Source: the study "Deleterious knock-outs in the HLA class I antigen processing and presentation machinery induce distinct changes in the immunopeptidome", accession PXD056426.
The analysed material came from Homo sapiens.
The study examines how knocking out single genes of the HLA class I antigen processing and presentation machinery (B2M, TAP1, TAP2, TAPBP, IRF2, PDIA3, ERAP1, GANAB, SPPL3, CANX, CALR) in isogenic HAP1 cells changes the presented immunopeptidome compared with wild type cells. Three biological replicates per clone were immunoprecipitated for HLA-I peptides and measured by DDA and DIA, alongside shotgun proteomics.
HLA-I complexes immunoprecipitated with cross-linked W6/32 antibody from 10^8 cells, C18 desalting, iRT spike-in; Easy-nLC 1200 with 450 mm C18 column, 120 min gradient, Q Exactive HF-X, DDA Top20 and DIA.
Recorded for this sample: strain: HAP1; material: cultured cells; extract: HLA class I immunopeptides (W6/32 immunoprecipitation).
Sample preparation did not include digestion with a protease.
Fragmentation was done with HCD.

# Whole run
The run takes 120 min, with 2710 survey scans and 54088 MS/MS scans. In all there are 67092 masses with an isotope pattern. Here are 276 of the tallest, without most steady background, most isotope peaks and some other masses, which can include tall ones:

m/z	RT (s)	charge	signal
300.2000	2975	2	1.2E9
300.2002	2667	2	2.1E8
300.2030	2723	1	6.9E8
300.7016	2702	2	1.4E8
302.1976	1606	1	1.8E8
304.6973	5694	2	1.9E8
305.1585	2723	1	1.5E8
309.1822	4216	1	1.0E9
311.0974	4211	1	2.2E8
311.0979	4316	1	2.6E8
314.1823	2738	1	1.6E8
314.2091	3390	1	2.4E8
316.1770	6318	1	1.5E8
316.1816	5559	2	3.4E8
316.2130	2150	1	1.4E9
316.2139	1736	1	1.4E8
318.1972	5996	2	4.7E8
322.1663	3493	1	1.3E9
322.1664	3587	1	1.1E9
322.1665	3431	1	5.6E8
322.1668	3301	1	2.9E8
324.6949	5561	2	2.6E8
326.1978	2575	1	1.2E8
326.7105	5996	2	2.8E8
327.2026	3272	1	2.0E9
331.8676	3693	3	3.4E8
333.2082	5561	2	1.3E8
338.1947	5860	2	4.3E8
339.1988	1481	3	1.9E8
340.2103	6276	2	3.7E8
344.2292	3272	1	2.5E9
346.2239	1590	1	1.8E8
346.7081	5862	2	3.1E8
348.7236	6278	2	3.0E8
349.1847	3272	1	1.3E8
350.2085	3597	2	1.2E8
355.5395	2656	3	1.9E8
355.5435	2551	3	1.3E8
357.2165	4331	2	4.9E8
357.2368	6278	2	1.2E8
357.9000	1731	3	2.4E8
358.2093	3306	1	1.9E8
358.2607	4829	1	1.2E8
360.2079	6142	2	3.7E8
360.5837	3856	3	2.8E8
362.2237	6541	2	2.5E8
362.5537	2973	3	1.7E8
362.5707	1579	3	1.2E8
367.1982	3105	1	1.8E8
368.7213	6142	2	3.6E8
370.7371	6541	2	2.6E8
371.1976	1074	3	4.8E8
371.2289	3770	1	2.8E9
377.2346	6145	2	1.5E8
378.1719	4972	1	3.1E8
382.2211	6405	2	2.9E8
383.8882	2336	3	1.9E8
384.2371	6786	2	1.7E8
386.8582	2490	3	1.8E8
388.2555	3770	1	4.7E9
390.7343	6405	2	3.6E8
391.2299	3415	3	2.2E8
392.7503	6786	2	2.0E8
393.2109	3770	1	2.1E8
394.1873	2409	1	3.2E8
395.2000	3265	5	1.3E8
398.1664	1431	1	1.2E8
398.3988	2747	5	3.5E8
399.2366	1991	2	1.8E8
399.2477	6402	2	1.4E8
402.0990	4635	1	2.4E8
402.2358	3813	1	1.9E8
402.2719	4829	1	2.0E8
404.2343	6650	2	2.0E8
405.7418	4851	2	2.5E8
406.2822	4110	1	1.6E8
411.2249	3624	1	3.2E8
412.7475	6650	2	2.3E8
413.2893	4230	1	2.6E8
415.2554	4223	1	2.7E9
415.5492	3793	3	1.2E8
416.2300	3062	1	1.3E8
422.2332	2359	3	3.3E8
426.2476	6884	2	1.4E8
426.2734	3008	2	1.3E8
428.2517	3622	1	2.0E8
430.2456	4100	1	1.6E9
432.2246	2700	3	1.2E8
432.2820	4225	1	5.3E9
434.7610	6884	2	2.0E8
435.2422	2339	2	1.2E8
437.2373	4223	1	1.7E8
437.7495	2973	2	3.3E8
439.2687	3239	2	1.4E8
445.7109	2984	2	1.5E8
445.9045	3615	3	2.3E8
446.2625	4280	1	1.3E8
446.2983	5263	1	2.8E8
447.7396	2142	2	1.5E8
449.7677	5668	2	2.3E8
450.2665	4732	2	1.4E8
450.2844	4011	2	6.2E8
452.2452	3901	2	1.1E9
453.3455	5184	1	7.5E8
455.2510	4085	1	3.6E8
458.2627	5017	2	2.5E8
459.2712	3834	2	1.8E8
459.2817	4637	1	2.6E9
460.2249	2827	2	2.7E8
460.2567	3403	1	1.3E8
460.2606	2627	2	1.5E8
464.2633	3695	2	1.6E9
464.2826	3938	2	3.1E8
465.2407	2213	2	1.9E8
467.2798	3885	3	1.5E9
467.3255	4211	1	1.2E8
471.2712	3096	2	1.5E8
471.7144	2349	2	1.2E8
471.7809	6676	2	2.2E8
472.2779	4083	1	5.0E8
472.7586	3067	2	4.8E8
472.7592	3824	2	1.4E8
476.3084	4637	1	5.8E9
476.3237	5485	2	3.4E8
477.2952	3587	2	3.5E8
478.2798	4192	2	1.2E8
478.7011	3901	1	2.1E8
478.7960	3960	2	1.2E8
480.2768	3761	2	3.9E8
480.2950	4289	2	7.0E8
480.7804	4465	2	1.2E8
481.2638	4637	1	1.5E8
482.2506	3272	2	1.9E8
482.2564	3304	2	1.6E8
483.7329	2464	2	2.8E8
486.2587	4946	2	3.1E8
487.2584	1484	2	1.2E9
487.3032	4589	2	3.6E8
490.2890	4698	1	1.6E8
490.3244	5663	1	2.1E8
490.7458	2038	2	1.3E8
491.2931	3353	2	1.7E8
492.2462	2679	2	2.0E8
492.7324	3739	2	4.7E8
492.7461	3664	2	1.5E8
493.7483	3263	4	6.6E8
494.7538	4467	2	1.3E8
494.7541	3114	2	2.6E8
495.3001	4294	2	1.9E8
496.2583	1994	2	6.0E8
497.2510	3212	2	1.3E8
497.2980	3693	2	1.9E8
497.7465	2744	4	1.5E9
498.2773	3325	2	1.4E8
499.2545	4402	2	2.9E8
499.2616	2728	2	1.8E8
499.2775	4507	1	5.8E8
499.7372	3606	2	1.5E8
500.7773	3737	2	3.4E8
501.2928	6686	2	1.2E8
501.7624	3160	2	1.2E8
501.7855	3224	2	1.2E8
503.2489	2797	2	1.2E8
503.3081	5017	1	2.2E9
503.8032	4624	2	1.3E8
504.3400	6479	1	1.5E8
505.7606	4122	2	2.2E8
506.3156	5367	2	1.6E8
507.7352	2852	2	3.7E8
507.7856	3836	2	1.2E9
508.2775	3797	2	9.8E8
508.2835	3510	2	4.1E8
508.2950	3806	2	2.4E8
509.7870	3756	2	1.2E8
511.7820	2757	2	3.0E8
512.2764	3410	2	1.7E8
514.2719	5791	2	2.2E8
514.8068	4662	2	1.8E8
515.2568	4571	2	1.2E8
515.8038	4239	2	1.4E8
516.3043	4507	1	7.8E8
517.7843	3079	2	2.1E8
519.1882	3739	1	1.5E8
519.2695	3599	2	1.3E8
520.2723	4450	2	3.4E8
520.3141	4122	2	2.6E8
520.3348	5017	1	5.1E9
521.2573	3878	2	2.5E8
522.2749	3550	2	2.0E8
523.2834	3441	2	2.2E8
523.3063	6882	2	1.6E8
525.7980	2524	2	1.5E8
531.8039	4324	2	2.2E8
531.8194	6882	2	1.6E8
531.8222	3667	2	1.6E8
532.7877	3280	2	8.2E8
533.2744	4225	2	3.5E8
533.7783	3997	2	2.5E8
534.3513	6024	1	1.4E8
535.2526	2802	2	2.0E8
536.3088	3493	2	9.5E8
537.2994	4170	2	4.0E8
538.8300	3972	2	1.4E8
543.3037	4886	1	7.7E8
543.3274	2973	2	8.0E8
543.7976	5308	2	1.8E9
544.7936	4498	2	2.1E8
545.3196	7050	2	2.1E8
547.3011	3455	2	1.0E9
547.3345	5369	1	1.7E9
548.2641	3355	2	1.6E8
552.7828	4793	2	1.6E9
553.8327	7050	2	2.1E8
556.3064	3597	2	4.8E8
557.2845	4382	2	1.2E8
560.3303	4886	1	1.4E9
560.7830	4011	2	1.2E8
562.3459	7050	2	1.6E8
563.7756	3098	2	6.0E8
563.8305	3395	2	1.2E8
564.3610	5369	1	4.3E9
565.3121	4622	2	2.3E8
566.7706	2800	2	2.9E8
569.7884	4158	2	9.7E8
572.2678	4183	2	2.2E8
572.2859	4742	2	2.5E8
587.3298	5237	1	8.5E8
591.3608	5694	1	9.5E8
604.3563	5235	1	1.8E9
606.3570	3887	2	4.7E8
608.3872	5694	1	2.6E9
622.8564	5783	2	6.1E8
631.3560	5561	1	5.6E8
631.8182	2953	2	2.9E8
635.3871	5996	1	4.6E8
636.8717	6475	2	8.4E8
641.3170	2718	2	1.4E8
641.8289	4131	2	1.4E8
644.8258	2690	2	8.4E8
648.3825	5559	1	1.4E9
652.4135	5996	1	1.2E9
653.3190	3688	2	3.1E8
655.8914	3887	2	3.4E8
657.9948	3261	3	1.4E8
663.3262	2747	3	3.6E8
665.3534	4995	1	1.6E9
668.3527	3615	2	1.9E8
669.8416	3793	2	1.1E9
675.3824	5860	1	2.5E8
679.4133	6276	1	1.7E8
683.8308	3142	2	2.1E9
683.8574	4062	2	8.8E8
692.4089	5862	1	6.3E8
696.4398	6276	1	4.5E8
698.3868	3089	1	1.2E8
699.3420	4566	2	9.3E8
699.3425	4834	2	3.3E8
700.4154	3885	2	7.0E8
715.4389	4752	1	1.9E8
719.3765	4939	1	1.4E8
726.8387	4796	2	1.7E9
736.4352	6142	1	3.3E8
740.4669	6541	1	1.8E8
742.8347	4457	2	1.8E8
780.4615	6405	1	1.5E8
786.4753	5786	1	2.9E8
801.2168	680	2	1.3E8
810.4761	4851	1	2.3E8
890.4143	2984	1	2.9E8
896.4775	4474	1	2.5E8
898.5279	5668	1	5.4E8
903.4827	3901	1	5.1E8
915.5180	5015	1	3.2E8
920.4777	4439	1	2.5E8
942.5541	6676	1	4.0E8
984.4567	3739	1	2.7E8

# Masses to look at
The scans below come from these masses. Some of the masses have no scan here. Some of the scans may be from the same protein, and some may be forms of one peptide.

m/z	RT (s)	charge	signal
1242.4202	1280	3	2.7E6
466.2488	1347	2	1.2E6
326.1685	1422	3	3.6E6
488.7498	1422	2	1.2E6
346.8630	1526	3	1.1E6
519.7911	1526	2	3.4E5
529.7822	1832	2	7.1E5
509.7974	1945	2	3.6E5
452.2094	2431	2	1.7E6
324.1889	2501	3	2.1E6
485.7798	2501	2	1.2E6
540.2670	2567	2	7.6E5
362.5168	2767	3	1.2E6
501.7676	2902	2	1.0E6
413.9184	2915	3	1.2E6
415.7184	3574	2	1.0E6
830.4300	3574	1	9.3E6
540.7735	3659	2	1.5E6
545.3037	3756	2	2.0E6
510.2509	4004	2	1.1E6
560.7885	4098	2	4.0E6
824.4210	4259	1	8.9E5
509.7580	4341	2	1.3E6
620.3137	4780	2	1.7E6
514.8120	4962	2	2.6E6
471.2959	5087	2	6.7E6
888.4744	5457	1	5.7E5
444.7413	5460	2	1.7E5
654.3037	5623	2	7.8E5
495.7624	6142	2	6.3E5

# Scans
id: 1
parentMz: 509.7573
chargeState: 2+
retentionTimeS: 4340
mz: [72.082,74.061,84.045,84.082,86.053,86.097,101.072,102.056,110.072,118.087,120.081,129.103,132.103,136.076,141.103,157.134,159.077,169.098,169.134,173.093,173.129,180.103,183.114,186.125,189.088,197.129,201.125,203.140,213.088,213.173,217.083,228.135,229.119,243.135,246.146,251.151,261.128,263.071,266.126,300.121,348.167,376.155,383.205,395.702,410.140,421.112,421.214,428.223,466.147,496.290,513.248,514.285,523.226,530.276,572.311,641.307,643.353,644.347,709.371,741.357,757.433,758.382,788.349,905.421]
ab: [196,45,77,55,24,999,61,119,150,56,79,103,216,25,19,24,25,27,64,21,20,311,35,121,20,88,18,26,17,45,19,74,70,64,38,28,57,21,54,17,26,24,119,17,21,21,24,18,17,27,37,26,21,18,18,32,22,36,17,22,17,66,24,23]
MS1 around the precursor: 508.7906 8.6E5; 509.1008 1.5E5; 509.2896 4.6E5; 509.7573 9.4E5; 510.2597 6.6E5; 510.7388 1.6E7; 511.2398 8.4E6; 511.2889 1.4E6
Peptide: LM(ox)DFIHQV (confidence 99%)
Source protein: Nuclear pore complex protein Nup133 (NUP133, Q8WUM0)
Peak annotations:
72.082 → imm(V)
84.045 → imm(Q-NH3)
86.097 → imm(L/I)
101.072 → imm(Q)
110.072 → imm(H)
118.087 → y1+
120.081 → imm(F)
197.129 → b2-CH4SO+
228.135 → y2-H2O+
229.119 → y2-NH3+
246.146 → y2+
251.151 → int IH
261.128 → b2+
263.071 → int M(ox)D
266.126 → int HQ
376.155 → b3+
383.205 → y3+
410.140 → int M(ox)DF
496.290 → y4+
513.248 → int DFIH
523.226 → b4+
572.311 → b5-CH4SO+
643.353 → y5+
709.371 → b6-CH4SO+
741.357 → y6-NH3+
758.382 → y6+
905.421 → y7+

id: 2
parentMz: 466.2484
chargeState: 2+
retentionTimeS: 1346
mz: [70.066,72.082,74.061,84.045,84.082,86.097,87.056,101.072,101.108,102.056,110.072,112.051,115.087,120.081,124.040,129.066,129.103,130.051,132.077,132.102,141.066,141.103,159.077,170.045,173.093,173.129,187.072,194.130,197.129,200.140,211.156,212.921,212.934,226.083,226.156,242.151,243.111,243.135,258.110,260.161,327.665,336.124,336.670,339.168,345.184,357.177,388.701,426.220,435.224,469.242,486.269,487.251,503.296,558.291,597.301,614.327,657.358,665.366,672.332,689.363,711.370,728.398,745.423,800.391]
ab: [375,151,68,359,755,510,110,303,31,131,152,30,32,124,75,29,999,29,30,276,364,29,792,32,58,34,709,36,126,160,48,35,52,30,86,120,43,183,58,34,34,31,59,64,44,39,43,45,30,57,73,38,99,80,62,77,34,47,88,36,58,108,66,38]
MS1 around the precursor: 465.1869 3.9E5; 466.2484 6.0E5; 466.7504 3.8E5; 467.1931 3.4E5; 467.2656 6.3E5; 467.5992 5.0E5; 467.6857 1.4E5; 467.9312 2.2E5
Peptide: GEAKTANQL (confidence 99%)
Source protein: DNA repair protein RAD50 (RAD50, Q92878)
Peak annotations:
74.061 → imm(T)
84.045 → imm(E-H2O)
84.082 → imm(K-NH3)
86.097 → imm(L/I)
87.056 → imm(N)
101.072 → imm(Q)
101.108 → imm(K)
102.056 → imm(E)
132.102 → y1+
159.077 → a2+
187.072 → b2+
242.151 → y2-H2O+
243.135 → y2-NH3+
258.110 → b3+
260.161 → y2+
327.665 → b7-H2O++
336.670 → b7++
357.177 → y3-NH3+
469.242 → b5-H2O+
487.251 → b5+
558.291 → b6+
657.358 → y6-NH3+
672.332 → b7+
728.398 → y7-NH3+
745.423 → y7+
800.391 → b8+

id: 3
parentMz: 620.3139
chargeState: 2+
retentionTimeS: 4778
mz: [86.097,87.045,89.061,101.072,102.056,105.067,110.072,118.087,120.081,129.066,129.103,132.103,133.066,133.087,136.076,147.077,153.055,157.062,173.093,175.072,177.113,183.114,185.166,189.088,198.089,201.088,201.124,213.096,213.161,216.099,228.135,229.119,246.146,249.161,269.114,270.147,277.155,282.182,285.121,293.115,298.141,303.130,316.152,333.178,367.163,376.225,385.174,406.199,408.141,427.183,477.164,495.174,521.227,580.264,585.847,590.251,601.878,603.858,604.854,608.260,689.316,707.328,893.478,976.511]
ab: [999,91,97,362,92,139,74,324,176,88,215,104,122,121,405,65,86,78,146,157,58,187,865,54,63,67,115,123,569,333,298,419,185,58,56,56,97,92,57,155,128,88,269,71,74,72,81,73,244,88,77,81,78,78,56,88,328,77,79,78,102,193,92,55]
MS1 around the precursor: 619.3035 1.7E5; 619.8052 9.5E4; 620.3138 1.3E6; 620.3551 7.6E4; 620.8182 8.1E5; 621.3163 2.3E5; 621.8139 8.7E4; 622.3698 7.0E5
Peptide: VLYEDSLSSQV (confidence 99%)
Source protein: Integral membrane protein 2C (ITM2C, Q9NQX7)
Peak annotations:
86.097 → imm(L/I)
101.072 → imm(Q)
102.056 → imm(E)
118.087 → y1+
136.076 → imm(Y)
147.077 → int SS-CO
157.062 → int SS-H2O
175.072 → int SS
183.114 → int SL-H2O
185.166 → a2+
198.089 → int SQ-H2O
201.124 → int SL
213.161 → b2+
216.099 → int SQ
228.135 → y2-H2O+
229.119 → y2-NH3+
246.146 → y2+
249.161 → int LY-CO
277.155 → int LY
285.121 → int SSQ-H2O
293.115 → int YE
303.130 → int SSQ
316.152 → y3-NH3+
333.178 → y3+
376.225 → b3+
406.199 → int LYE
408.141 → int YED
495.174 → int YEDS
521.227 → int LYED
689.316 → b6-H2O+
707.328 → b6+

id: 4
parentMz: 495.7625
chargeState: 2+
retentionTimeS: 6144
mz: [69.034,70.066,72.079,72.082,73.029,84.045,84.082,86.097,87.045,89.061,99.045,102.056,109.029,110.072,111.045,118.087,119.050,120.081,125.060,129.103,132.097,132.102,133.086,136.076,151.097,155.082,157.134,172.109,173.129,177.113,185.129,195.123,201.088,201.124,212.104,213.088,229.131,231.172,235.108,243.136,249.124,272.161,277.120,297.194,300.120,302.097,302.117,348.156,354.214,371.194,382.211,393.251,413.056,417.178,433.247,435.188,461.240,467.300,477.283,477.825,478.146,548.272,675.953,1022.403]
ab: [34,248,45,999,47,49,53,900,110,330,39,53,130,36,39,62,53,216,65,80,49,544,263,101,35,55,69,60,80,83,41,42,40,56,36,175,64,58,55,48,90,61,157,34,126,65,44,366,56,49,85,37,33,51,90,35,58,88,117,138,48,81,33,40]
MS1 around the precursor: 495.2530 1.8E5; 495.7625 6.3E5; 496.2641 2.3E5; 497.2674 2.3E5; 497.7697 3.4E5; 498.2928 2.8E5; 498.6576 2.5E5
Peptide: FEAISPDVL (confidence 99%)
Source protein: KN motif and ankyrin repeat domain-containing protein 1 (KANK1, Q14678)
Peak annotations:
70.066 → imm(P)
72.082 → imm(V)
84.045 → imm(E-H2O)
86.097 → imm(L/I)
102.056 → imm(E)
120.081 → imm(F)
132.102 → y1+
157.134 → int AI-CO
173.129 → int IS-CO
185.129 → int AI
201.088 → int EA
201.124 → int IS
213.088 → int PD
231.172 → y2+
249.124 → a2+
272.161 → int AIS
277.120 → b2+
300.120 → int SPD
348.156 → b3+
433.247 → a4+
461.240 → b4+
548.272 → b5+

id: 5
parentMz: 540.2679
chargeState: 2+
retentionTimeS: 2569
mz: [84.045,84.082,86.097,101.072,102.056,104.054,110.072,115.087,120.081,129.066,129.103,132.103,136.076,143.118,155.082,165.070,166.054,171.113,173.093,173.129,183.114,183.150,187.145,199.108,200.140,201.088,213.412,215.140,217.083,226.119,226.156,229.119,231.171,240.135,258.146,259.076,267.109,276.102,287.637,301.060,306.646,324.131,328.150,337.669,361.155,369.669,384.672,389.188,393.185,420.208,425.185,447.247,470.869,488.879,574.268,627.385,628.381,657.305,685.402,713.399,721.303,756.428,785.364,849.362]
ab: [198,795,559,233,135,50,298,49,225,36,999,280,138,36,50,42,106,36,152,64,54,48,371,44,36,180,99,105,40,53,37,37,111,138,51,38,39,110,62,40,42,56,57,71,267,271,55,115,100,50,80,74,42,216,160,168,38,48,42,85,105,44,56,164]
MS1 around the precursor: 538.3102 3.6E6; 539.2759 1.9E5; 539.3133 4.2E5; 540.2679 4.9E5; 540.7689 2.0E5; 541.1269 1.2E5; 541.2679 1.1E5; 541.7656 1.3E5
Peptide: KEMGQM(ox)QVL (confidence 99%)
Source protein: DNA repair protein RAD50 (RAD50, Q92878)
Peak annotations:
84.045 → imm(E-H2O)
84.082 → imm(K-NH3)
86.097 → imm(L/I)
101.072 → imm(Q)
102.056 → imm(E)
104.054 → imm(M)
132.103 → y1+
231.171 → y2+
240.135 → b2-H2O+
258.146 → b2+
287.637 → b5++
361.155 → b6++
389.188 → b3+
425.185 → b7++
574.268 → b5+
657.305 → b6-CH4SO+
721.303 → b6+
785.364 → b7-CH4SO+
849.362 → b7+

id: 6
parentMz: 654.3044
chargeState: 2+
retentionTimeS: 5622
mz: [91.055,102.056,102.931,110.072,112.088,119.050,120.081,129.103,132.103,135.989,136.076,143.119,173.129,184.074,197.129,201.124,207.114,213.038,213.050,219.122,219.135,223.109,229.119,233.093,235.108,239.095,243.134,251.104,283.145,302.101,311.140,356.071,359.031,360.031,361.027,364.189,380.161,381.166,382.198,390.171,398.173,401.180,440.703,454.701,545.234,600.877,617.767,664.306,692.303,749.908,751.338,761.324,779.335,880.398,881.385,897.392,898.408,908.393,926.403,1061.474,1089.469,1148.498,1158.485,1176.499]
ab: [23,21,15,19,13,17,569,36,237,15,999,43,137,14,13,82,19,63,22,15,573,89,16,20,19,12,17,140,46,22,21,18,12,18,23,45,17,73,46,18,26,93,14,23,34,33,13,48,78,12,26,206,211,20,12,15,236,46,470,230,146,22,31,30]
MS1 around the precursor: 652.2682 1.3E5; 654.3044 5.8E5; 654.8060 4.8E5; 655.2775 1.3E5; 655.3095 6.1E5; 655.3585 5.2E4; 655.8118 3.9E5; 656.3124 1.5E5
Peptide: REDGSFSFYSL (confidence 99%)
Source protein: BOS complex subunit NOMO1 (NOMO1, Q15155) (or a close relative)
Peak annotations:
102.056 → imm(E)
112.088 → imm(R-NH3)
120.081 → imm(F)
132.103 → y1+
136.076 → imm(Y)
201.124 → y2-H2O+
207.114 → int SF-CO
219.135 → y2+
223.109 → int YS-CO
233.093 → int YS-H2O
235.108 → int SF
251.104 → int YS
283.145 → int FY-CO
302.101 → int EDG
311.140 → int FY
364.189 → y3-H2O+
380.161 → int SFY-H2O
381.166 → b7-H2O++
382.198 → y3+
390.171 → b7++
398.173 → int SFY
401.180 → b3+
454.701 → b8-H2O++
545.234 → b5+
664.306 → a6+
692.303 → b6+
751.338 → a7+
761.324 → b7-H2O+
779.335 → b7+
898.408 → a8+
908.393 → b8-H2O+
926.403 → b8+
1061.474 → a9+
1089.469 → b9+
1148.498 → a10+
1158.485 → b10-H2O+
1176.499 → b10+

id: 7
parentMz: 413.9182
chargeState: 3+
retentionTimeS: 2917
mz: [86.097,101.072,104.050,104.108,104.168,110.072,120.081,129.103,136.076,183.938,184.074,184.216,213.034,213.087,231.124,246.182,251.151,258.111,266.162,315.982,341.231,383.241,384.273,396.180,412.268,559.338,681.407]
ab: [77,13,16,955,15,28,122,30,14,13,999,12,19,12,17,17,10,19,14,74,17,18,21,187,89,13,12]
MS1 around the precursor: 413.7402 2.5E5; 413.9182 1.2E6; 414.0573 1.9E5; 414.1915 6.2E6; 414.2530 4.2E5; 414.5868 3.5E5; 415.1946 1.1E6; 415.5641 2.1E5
Peptide: RLAAFGQLHKV (confidence 90%)
Source protein: Interleukin enhancer-binding factor 3 (ILF3, Q12906)
Peak annotations:
86.097 → imm(L/I)
101.072 → imm(Q)
110.072 → imm(H)
120.081 → imm(F)
246.182 → y2+
341.231 → b3+
383.241 → y3+
384.273 → a4+
412.268 → b4+
559.338 → b5+
681.407 → y6+

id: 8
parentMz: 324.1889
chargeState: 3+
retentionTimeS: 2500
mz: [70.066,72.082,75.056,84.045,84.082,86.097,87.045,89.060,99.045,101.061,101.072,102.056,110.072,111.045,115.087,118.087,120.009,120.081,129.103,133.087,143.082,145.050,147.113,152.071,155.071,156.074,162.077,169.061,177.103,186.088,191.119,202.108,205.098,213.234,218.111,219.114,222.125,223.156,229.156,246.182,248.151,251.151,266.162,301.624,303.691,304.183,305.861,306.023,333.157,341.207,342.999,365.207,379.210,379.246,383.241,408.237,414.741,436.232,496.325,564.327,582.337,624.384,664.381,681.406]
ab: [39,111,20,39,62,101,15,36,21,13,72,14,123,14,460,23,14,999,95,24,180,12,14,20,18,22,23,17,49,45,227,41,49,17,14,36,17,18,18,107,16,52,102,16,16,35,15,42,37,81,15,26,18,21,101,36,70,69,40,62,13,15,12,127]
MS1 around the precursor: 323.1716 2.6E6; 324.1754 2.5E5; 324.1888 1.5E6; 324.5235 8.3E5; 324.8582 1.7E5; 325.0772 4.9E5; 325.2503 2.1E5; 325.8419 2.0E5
Relative to scan 7, this peptide measures about 269.19 Da lighter. The peaks in common include that scan's y2+, y3+ and y6+. Shifted by that mass: that scan's b4+ to 143.082 (b2+ here).
Peptide: AAFGQLHKV (confidence 99%)
Source protein: Interleukin enhancer-binding factor 3 (ILF3, Q12906)
Peak annotations:
72.082 → imm(V)
84.045 → imm(Q-NH3)
84.082 → imm(K-NH3)
86.097 → imm(L/I)
101.072 → imm(Q)
110.072 → imm(H)
115.087 → a2+
118.087 → y1+
120.081 → imm(F)
143.082 → b2+
177.103 → int FG-CO
186.088 → int GQ
191.119 → int AF-CO
205.098 → int FG
219.114 → int AF
223.156 → int LH-CO
229.156 → y2-NH3+
246.182 → y2+
251.151 → int LH
266.162 → int HK
304.183 → y5-NH3++
333.157 → int FGQ
341.207 → y6++
379.210 → int QLH
379.246 → int LHK
383.241 → y3+
414.741 → y7++
436.232 → int GQLH
496.325 → y4+
624.384 → y5+
664.381 → y6-NH3+
681.406 → y6+

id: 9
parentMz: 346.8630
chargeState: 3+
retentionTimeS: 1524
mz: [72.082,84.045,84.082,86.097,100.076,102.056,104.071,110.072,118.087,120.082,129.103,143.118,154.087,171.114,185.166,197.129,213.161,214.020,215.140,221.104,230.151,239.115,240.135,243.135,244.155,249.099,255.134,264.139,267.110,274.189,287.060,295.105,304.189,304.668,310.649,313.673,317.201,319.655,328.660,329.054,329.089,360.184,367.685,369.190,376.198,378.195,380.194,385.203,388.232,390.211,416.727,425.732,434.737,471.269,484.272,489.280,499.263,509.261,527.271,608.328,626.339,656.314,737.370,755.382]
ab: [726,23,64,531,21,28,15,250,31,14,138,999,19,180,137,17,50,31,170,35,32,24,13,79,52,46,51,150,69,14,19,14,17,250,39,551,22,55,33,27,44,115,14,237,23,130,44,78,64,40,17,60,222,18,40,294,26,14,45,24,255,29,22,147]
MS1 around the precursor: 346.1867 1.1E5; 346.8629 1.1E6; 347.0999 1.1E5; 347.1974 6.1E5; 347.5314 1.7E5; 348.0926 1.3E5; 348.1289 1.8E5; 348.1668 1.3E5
Peptide: AVIEHTNRV (confidence 99%)
Source protein: Glutamine--fructose-6-phosphate aminotransferase [isomerizing] 1 (GFPT1, Q06210)
Peak annotations:
72.082 → imm(V)
84.045 → imm(E-H2O)
86.097 → imm(L/I)
100.076 → y1-H2O+
102.056 → imm(E)
110.072 → imm(H)
118.087 → y1+
143.118 → a2+
171.114 → b2+
185.166 → int VI-CO
213.161 → int VI
215.140 → int IE-CO
221.104 → int HT-H2O
239.115 → int HT
243.135 → int IE
249.099 → int EH-H2O
267.110 → int EH
274.189 → y2+
304.668 → y5-H2O++
313.673 → y5++
369.190 → y6-H2O++
378.195 → y6++
380.194 → int IEH
388.232 → y3+
425.732 → y7-H2O++
434.737 → y7++
471.269 → y4-H2O+
484.272 → y8++
489.280 → y4+
509.261 → int HTNR
608.328 → y5-H2O+
626.339 → y5+
737.370 → y6-H2O+
755.382 → y6+

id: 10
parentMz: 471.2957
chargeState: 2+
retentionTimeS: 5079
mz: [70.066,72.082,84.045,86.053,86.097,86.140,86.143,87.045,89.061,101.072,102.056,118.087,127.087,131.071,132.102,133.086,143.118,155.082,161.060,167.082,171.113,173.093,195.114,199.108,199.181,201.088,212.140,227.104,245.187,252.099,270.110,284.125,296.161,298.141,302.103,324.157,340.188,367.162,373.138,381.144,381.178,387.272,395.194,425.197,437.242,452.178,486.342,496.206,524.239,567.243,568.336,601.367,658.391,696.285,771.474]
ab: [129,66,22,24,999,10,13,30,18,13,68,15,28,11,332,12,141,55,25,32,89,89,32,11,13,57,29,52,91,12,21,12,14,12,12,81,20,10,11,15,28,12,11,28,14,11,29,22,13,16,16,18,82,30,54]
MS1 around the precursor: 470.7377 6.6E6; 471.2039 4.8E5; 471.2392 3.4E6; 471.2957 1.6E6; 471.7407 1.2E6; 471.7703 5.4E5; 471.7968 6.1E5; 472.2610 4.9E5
Peptide: AVIGDVIRV (confidence 99%)
Source protein: Nucleolar RNA helicase 2 (DDX21, Q9NR30)
Peak annotations:
72.082 → imm(V)
86.097 → imm(L/I)
118.087 → y1+
143.118 → a2+
171.113 → b2+
387.272 → y3+
486.342 → y4+
601.367 → y5+
658.391 → y6+
771.474 → y7+

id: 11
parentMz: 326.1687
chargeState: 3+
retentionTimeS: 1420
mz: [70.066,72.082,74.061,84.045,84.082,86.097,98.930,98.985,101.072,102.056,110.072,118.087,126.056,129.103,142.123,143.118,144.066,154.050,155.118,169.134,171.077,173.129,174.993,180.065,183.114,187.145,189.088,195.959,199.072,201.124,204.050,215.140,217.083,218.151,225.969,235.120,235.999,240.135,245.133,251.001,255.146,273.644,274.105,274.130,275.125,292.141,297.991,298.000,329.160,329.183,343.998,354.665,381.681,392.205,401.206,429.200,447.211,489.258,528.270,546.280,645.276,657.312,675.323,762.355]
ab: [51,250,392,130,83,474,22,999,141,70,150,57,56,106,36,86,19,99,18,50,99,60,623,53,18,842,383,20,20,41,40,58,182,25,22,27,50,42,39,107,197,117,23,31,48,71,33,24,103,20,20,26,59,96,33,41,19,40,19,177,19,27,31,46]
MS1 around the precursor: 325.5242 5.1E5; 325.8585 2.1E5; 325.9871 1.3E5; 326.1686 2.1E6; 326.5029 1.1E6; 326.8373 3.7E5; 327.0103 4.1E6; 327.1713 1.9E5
Peptide: TLSEGPHHV (confidence 99%)
Source protein: Dynamin-like GTPase OPA1, mitochondrial (OPA1, O60313)
Peak annotations:
70.066 → imm(P)
72.082 → imm(V)
74.061 → a1+
84.045 → imm(E-H2O)
86.097 → imm(L/I)
102.056 → imm(E)
110.072 → imm(H)
118.087 → y1+
173.129 → int LS-CO
183.114 → int LS-H2O
187.145 → a2+
189.088 → int SE-CO
199.072 → int SE-H2O
201.124 → int LS
215.140 → b2+
217.083 → int SE
235.120 → int PH
245.133 → y4++
255.146 → y2+
273.644 → y5++
274.105 → int SEG
275.125 → int HH
292.141 → int GPH
329.160 → y6-H2O++
381.681 → y7++
392.205 → y3+
429.200 → int GPHH
489.258 → y4+
546.280 → y5+
657.312 → y6-H2O+
675.323 → y6+
762.355 → y7+

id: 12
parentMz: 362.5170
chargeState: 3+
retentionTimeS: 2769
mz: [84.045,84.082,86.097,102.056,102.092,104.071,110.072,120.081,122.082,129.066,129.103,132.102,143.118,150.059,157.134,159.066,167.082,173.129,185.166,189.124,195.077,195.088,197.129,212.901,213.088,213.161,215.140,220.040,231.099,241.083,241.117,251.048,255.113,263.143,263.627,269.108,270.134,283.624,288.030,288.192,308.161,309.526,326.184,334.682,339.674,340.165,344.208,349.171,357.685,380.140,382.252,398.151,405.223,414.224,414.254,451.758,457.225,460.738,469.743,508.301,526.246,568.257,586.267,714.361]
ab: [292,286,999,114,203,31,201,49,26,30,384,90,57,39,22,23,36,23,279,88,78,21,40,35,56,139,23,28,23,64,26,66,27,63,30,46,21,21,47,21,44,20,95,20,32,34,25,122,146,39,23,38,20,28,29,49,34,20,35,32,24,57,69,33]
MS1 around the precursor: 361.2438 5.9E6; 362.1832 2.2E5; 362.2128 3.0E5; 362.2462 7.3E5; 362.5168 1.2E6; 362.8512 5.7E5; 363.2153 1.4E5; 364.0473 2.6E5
Peptide: EEIKEMHGL (confidence 99%)
Source protein: BolA-like protein 3 (BOLA3, Q53S33)
Peak annotations:
84.045 → imm(E-H2O)
84.082 → imm(K-NH3)
86.097 → imm(L/I)
102.056 → a1+
110.072 → imm(H)
132.102 → y1+
189.124 → y2+
195.088 → int HG
231.099 → a2+
241.083 → b2-H2O+
269.108 → int MH
326.184 → y3+
349.171 → y6-NH3++
357.685 → y6++
380.140 → int EMH-H2O
398.151 → int EMH
405.223 → y7-H2O++
414.224 → y7++
457.225 → y4+
469.743 → y8-H2O++
526.246 → int KEMH
568.257 → y5-H2O+
586.267 → y5+
714.361 → y6+

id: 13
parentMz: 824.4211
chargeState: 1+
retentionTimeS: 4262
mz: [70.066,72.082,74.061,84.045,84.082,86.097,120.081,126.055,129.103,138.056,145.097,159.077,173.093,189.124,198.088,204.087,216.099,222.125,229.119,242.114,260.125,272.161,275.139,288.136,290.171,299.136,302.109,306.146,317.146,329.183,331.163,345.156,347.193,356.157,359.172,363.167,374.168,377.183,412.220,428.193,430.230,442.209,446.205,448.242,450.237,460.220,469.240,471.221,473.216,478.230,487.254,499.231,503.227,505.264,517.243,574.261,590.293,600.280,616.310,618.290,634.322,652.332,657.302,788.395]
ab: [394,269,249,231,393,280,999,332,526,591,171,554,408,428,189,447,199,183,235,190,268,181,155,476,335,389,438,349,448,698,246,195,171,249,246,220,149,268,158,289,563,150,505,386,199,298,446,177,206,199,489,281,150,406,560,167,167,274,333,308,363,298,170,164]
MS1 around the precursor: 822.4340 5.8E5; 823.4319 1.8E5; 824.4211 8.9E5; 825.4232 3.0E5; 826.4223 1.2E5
Peptide: TAFGTGTGL (confidence 99%)
Source protein: Nuclear pore complex protein Nup98-Nup96 (NUP98, P52948)
Peak annotations:
74.061 → a1+
86.097 → imm(L/I)
120.081 → imm(F)
145.097 → a2+
173.093 → b2+
189.124 → y2+
198.088 → int GTG-H2O
216.099 → int GTG
242.114 → int TGT-H2O
260.125 → int TGT
272.161 → y3-H2O+
288.136 → int FGT-H2O
290.171 → y3+
306.146 → int FGT
317.146 → int GTGT
329.183 → y4-H2O+
347.193 → y4+
359.172 → b4-H2O+
363.167 → int FGTG
377.183 → b4+
430.230 → y5-H2O+
448.242 → y5+
450.237 → a5+
460.220 → b5-H2O+
478.230 → b5+
487.254 → y6-H2O+
505.264 → y6+
517.243 → b6-H2O+
618.290 → b7-H2O+
634.322 → y7-H2O+
652.332 → y7+

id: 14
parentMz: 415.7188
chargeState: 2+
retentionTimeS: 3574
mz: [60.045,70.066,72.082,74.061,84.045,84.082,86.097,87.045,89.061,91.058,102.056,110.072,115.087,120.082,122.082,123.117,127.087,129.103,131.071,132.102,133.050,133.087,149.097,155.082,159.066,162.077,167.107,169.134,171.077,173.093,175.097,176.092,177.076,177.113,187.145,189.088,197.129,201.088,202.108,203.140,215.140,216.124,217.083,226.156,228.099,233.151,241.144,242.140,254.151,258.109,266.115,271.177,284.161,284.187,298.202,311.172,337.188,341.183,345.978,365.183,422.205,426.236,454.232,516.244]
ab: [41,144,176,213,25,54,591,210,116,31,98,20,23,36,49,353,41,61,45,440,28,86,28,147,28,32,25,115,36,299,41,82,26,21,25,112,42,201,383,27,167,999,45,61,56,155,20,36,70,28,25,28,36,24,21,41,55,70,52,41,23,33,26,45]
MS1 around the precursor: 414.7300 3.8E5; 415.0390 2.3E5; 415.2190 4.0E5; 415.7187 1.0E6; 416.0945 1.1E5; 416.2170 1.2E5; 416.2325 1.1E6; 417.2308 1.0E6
Peptide: AEGPVGSTL (confidence 95%)
Source protein: Caskin-2 (CASKIN2, Q8WXE0)
Peak annotations:
60.045 → imm(S)
70.066 → imm(P)
72.082 → imm(V)
74.061 → imm(T)
84.045 → imm(E-H2O)
86.097 → imm(L/I)
102.056 → imm(E)
132.102 → y1+
173.093 → a2+
201.088 → b2+
215.140 → y2-H2O+
233.151 → y2+
254.151 → int GPV
258.109 → b3+
311.172 → int GPVG
341.183 → int PVGS
426.236 → a5+
454.232 → b5+

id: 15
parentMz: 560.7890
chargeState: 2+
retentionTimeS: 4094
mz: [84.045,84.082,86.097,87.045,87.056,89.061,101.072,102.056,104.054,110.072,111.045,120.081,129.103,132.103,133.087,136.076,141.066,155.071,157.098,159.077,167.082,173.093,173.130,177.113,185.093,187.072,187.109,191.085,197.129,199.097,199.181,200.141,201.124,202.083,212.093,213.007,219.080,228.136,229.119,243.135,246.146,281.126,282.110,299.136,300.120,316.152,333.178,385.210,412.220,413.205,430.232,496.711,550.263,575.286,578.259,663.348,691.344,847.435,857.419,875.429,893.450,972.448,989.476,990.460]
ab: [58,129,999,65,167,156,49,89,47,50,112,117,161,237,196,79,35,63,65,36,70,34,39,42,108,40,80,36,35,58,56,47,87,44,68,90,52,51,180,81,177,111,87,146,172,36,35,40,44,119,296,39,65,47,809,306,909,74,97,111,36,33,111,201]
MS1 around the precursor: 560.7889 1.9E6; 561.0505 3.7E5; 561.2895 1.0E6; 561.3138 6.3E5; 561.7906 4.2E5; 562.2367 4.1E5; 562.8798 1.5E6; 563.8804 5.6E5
Peptide: REYEIPSNL (confidence 99%)
Source protein: Nuclear pore complex protein Nup133 (NUP133, Q8WUM0)
Peak annotations:
84.045 → imm(E-H2O)
86.097 → imm(L/I)
87.056 → imm(N)
102.056 → imm(E)
132.103 → y1+
136.076 → imm(Y)
157.098 → int PS-CO
167.082 → int PS-H2O
185.093 → int PS
202.083 → int SN
228.136 → y2-H2O+
229.119 → y2-NH3+
243.135 → int EI
246.146 → y2+
281.126 → int PSN-H2O
299.136 → int PSN
316.152 → y3-NH3+
333.178 → y3+
412.220 → y4-H2O+
413.205 → y4-NH3+
430.232 → y4+
550.263 → a4+
578.259 → b4+
663.348 → a5+
691.344 → b5+
847.435 → a7+
857.419 → b7-H2O+
875.429 → b7+
972.448 → b8-NH3+
989.476 → b8+

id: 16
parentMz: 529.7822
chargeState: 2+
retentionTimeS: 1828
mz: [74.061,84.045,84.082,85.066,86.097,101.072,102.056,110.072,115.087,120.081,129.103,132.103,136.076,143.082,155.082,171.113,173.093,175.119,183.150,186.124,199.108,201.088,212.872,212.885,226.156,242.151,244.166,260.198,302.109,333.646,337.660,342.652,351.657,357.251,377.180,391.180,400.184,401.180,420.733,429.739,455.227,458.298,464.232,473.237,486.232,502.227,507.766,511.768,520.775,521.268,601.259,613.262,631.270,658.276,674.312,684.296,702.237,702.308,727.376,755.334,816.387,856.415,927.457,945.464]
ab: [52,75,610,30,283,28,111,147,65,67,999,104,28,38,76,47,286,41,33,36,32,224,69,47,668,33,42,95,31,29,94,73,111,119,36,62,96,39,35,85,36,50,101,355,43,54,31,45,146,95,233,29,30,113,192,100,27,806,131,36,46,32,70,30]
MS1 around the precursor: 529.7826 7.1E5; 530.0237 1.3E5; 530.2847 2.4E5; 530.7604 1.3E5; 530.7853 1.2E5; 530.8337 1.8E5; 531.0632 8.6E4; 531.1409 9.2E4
Peptide: AEERDTPKL (confidence 99%)
Source protein: Ephrin type-A receptor 6 (EPHA6, Q9UF33)
Peak annotations:
74.061 → imm(T)
84.045 → imm(E-H2O)
84.082 → imm(K-NH3)
86.097 → imm(L/I)
102.056 → imm(E)
132.103 → y1+
171.113 → int TP-CO
173.093 → a2+
199.108 → int TP
201.088 → b2+
226.156 → int PK
260.198 → y2+
342.652 → b6-H2O++
351.657 → b6++
357.251 → y3+
391.180 → b7-H2O++
400.184 → b7++
401.180 → int ERD
420.733 → y7-H2O++
429.739 → y7++
455.227 → b8-H2O++
458.298 → y4+
464.232 → b8++
486.232 → b4+
502.227 → int ERDT
520.775 → p-H2O++
521.268 → p-NH3++
601.259 → b5+
674.312 → a6+
684.296 → b6-H2O+
702.308 → b6+
927.457 → b8+

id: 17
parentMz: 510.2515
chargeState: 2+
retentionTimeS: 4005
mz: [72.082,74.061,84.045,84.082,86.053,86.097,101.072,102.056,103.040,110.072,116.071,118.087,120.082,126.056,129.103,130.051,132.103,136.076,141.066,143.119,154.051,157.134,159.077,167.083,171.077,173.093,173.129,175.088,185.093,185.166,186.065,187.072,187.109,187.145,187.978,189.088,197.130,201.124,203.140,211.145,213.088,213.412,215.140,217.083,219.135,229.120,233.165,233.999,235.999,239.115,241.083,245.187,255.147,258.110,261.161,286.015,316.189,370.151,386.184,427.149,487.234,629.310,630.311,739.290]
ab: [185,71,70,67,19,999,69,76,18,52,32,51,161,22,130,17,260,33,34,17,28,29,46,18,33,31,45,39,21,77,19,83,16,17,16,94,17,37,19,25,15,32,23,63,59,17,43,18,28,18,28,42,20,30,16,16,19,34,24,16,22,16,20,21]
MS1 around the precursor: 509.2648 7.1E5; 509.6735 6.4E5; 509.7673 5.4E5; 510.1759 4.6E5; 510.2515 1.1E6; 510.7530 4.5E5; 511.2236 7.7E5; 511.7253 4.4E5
Peptide: QEEGETTIL (confidence 70%)
Source protein: Protein regulator of cytokinesis 1 (PRC1, O43663), if the peptide is right
Peak annotations:
74.061 → imm(T)
84.045 → imm(E-H2O)
86.097 → imm(L/I)
101.072 → a1+
102.056 → imm(E)
132.103 → y1+
241.083 → b2-NH3+
245.187 → y2+
258.110 → b2+
316.189 → int TTI
427.149 → b4-NH3+

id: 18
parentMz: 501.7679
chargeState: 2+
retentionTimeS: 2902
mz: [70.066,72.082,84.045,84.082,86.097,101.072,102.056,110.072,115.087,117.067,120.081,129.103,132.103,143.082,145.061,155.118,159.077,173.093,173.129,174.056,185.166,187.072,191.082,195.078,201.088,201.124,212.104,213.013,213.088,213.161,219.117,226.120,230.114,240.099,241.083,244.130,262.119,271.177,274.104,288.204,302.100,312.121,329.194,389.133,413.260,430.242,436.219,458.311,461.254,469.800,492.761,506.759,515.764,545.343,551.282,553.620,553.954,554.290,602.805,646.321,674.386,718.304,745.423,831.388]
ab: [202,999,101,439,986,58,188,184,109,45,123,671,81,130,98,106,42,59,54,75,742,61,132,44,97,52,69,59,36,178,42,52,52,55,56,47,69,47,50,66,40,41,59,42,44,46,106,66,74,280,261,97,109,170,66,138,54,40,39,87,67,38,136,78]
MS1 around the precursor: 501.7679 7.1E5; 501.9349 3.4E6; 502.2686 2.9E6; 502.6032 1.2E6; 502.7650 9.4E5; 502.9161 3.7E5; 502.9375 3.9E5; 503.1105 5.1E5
Peptide: QEAESAVRL (confidence 99%)
Source protein: DnaJ homolog subfamily C member 11 (DNAJC11, Q9NVH1)
Peak annotations:
72.082 → imm(V)
84.045 → imm(E-H2O)
86.097 → imm(L/I)
101.072 → a1+
102.056 → imm(E)
132.103 → y1+
230.114 → a2+
240.099 → b2-H2O+
241.083 → b2-NH3+
271.177 → y2-NH3+
288.204 → y2+
312.121 → b3-NH3+
436.219 → b8++
458.311 → y4+
492.761 → p-H2O++
545.343 → y5+
674.386 → y6+
745.423 → y7+

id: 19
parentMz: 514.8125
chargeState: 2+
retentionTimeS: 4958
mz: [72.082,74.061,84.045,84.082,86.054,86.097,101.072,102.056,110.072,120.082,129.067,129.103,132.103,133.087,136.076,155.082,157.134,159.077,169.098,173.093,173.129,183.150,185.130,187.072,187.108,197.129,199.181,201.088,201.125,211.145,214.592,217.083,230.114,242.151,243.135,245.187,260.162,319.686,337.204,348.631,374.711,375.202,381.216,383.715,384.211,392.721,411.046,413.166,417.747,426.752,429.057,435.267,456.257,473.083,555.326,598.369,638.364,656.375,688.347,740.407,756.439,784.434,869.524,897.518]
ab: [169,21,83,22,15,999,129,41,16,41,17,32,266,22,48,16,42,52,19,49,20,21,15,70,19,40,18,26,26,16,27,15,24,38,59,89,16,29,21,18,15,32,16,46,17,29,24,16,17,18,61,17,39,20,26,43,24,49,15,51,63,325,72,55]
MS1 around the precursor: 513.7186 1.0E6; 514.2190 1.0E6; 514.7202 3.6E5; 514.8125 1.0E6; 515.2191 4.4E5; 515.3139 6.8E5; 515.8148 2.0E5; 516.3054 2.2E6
Peptide: GELRVTQIL (confidence 99%)
Source protein: BolA-like protein 3 (BOLA3, Q53S33)
Peak annotations:
72.082 → imm(V)
74.061 → imm(T)
84.045 → imm(E-H2O)
86.097 → imm(L/I)
101.072 → imm(Q)
102.056 → imm(E)
132.103 → y1+
159.077 → a2+
173.129 → int VT-CO
187.072 → b2+
201.125 → int VT
230.114 → int TQ
242.151 → int QI
243.135 → int EL
245.187 → y2+
319.686 → b6-H2O++
383.715 → b7-H2O++
384.211 → b7-NH3++
392.721 → b7++
456.257 → b4+
555.326 → b5+
638.364 → b6-H2O+
656.375 → b6+
756.439 → a7+
784.434 → b7+
869.524 → a8+
897.518 → b8+

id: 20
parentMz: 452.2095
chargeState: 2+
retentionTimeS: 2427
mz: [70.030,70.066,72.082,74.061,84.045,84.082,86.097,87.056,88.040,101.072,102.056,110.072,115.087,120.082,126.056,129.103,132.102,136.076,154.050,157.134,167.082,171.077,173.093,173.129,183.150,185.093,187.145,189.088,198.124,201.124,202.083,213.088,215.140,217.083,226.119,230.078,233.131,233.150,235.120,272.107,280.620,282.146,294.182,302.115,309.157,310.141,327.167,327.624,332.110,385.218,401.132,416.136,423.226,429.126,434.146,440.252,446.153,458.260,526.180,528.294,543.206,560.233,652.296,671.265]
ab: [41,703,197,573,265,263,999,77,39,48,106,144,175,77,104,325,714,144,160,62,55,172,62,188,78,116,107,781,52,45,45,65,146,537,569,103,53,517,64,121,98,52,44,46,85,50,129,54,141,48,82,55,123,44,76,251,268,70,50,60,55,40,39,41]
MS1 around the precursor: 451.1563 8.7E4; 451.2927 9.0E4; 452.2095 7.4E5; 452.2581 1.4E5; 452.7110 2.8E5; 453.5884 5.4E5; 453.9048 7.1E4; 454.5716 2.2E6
Peptide: SEDNPQTL (confidence 99%)
Source protein: Nucleolar RNA helicase 2 (DDX21, Q9NR30) (or a close relative)
Peak annotations:
70.066 → imm(P)
74.061 → imm(T)
84.045 → imm(E-H2O)
86.097 → imm(L/I)
87.056 → imm(N)
88.040 → imm(D)
101.072 → imm(Q)
102.056 → imm(E)
132.102 → y1+
189.088 → a2+
198.124 → int PQ-CO
202.083 → int DN-CO
215.140 → y2-H2O+
217.083 → b2+
226.119 → int PQ
230.078 → int DN
233.150 → y2+
309.157 → int PQT-H2O
327.167 → int PQT
332.110 → b3+
429.126 → b4-NH3+
440.252 → y4-H2O+
446.153 → b4+
458.260 → y4+
526.180 → b5-NH3+
543.206 → b5+
671.265 → b6+

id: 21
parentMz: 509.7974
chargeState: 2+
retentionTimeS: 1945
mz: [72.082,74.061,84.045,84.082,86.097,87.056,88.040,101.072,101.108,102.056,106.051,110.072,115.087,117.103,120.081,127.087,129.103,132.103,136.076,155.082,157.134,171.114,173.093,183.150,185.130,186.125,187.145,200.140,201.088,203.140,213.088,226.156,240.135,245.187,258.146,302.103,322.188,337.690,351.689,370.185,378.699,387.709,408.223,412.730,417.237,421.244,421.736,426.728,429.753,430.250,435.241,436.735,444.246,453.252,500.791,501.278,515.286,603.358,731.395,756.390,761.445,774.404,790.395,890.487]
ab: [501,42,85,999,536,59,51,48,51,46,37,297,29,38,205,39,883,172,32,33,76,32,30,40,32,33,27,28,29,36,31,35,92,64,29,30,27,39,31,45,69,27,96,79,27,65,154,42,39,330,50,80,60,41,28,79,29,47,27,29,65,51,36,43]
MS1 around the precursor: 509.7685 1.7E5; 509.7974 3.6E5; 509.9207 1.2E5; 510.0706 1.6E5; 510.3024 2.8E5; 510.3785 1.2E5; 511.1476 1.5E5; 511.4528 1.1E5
Peptide: KEEKTGTIL (confidence 99%)
Source protein: Integrin alpha-7 (ITGA7, Q13683)
Peak annotations:
74.061 → imm(T)
84.045 → imm(E-H2O)
84.082 → imm(K-NH3)
86.097 → imm(L/I)
101.108 → a1+
102.056 → imm(E)
132.103 → y1+
240.135 → b2-H2O+
245.187 → y2+
258.146 → b2+
378.699 → b7-H2O++
387.709 → b7++
435.241 → b8-H2O++
444.246 → b8++
500.791 → p-H2O++
501.278 → p-NH3++
515.286 → b4+
756.390 → b7-H2O+
761.445 → y7+
774.404 → b7+
890.487 → y8+

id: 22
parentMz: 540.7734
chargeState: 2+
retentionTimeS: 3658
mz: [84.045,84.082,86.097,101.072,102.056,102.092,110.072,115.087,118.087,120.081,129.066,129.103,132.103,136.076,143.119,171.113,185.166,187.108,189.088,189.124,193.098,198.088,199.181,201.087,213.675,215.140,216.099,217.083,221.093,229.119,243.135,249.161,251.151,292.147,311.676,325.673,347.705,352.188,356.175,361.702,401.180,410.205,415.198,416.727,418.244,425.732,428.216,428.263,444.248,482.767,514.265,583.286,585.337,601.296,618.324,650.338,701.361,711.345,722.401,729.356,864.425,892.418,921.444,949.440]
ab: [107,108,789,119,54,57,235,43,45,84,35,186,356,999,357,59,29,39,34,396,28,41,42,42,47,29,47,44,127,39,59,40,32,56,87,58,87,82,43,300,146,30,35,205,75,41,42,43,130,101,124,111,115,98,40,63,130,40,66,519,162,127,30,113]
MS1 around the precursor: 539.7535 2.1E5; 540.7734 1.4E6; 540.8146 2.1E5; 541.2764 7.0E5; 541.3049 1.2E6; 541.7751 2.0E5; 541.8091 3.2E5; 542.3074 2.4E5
Peptide: REDISQYGI (confidence 99%)
Source protein: Centriolar satellite-associated tubulin polyglutamylase complex regulator 1 (CSTPP1, Q9H6J7)
Peak annotations:
84.045 → imm(E-H2O)
86.097 → imm(L/I)
101.072 → imm(Q)
102.056 → imm(E)
132.103 → y1+
136.076 → imm(Y)
171.113 → y2-H2O+
189.124 → y2+
193.098 → int YG-CO
198.088 → int SQ-H2O
216.099 → int SQ
221.093 → int YG
229.119 → int DI
292.147 → b5-H2O++
352.188 → y3+
356.175 → b6-H2O++
401.180 → b3+
514.265 → b4+
583.286 → b5-H2O+
601.296 → b5+
701.361 → a6+
711.345 → b6-H2O+
729.356 → b6+
864.425 → a7+
892.418 → b7+
921.444 → a8+
949.440 → b8+

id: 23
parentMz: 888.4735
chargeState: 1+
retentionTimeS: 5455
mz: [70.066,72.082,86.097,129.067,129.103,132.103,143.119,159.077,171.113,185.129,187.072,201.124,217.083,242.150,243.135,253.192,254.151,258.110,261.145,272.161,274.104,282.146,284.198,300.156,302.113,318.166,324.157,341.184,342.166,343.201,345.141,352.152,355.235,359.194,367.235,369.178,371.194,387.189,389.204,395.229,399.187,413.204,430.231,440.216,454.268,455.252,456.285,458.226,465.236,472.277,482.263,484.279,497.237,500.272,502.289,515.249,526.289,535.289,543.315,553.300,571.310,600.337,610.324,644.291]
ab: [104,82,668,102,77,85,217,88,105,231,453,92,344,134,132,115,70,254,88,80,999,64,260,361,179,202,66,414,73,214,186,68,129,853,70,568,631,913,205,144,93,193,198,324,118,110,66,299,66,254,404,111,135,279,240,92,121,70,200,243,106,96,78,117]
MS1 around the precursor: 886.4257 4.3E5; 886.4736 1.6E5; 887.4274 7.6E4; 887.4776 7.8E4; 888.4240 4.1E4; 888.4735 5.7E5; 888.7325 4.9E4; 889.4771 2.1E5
Peptide: SEGILAGEL (confidence 98%)
Source protein: Glutamine--fructose-6-phosphate aminotransferase [isomerizing] 1 (GFPT1, Q06210) (or a close relative)
Peak annotations:
86.097 → imm(L/I)
129.067 → int AG
132.103 → y1+
143.119 → int GI-CO
159.077 → int EG-CO
171.113 → int GI
185.129 → int LA
187.072 → int EG
217.083 → b2+
242.150 → int LAG
243.135 → y2-H2O+
258.110 → int AGE
261.145 → y2+
274.104 → b3+
284.198 → int GIL
300.156 → y3-H2O+
318.166 → y3+
355.235 → int GILA
359.194 → a4+
369.178 → b4-H2O+
371.194 → y4-H2O+
387.189 → b4+
389.204 → y4+
472.277 → a5+
482.263 → b5-H2O+
484.279 → y5-H2O+
500.272 → b5+
502.289 → y5+
543.315 → a6+
553.300 → b6-H2O+
571.310 → b6+
610.324 → b7-H2O+

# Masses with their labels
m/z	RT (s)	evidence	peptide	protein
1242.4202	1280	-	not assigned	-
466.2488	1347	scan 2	GEAKTANQL	RAD50
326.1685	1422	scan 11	TLSEGPHHV	OPA1
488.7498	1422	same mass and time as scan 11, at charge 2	TLSEGPHHV	OPA1
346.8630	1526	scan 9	AVIEHTNRV	GFPT1
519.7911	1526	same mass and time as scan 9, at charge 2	AVIEHTNRV	GFPT1
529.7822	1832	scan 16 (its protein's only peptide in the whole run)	AEERDTPKL	EPHA6 (rests on one peptide)
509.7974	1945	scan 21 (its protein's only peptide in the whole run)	KEEKTGTIL	ITGA7 (rests on one peptide)
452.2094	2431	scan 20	SEDNPQTL	DDX21 (or a close relative)
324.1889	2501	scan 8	AAFGQLHKV	ILF3
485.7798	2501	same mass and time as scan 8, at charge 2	AAFGQLHKV	ILF3
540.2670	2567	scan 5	KEMGQM(ox)QVL	RAD50
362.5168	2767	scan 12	EEIKEMHGL	BOLA3
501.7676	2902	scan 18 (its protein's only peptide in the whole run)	QEAESAVRL	DNAJC11 (rests on one peptide)
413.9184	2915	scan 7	RLAAFGQLHKV	ILF3
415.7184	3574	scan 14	AEGPVGSTL	CASKIN2
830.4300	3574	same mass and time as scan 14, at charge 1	AEGPVGSTL	CASKIN2
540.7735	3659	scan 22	REDISQYGI	CSTPP1
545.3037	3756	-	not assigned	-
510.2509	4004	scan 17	QEEGETTIL (uncertain)	PRC1, if the peptide is right
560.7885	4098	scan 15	REYEIPSNL	NUP133
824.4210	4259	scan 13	TAFGTGTGL	NUP98
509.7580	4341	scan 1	LM(ox)DFIHQV	NUP133
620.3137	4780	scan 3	VLYEDSLSSQV	ITM2C
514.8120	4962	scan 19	GELRVTQIL	BOLA3
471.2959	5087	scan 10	AVIGDVIRV	DDX21
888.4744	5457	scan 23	SEGILAGEL	GFPT1 (or a close relative)
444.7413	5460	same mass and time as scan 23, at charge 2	SEGILAGEL	GFPT1 (or a close relative)
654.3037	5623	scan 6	REDGSFSFYSL	NOMO1 (or a close relative)
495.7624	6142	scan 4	FEAISPDVL	KANK1

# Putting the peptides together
- Scans 1 and 15: 2 peptides of Nuclear pore complex protein Nup133 (NUP133, Q8WUM0). These scans cover residues 611-618 and 675-683 of its 1156 residues.
- Scans 2 and 5: 2 peptides of DNA repair protein RAD50 (RAD50, Q92878). These scans cover residues 406-414 and 1043-1051 of its 1312 residues.
- Scans 7 and 8: 2 peptides of Interleukin enhancer-binding factor 3 (ILF3, Q12906). These scans cover residues 323-333 of its 894 residues.
- Scans 9 and 23: 2 peptides of Glutamine--fructose-6-phosphate aminotransferase [isomerizing] 1 (GFPT1, Q06210). These scans cover residues 283-291 and 585-593 of its 699 residues. 1 of the peptides could also come from a close relative.
- Scans 10 and 20: 2 peptides of Nucleolar RNA helicase 2 (DDX21, Q9NR30). These scans cover residues 365-372 and 425-433 of its 783 residues. 1 of the peptides could also come from a close relative.
- Scans 12 and 19: 2 peptides of BolA-like protein 3 (BOLA3, Q53S33). These scans cover residues 32-40 and 90-98 of its 107 residues.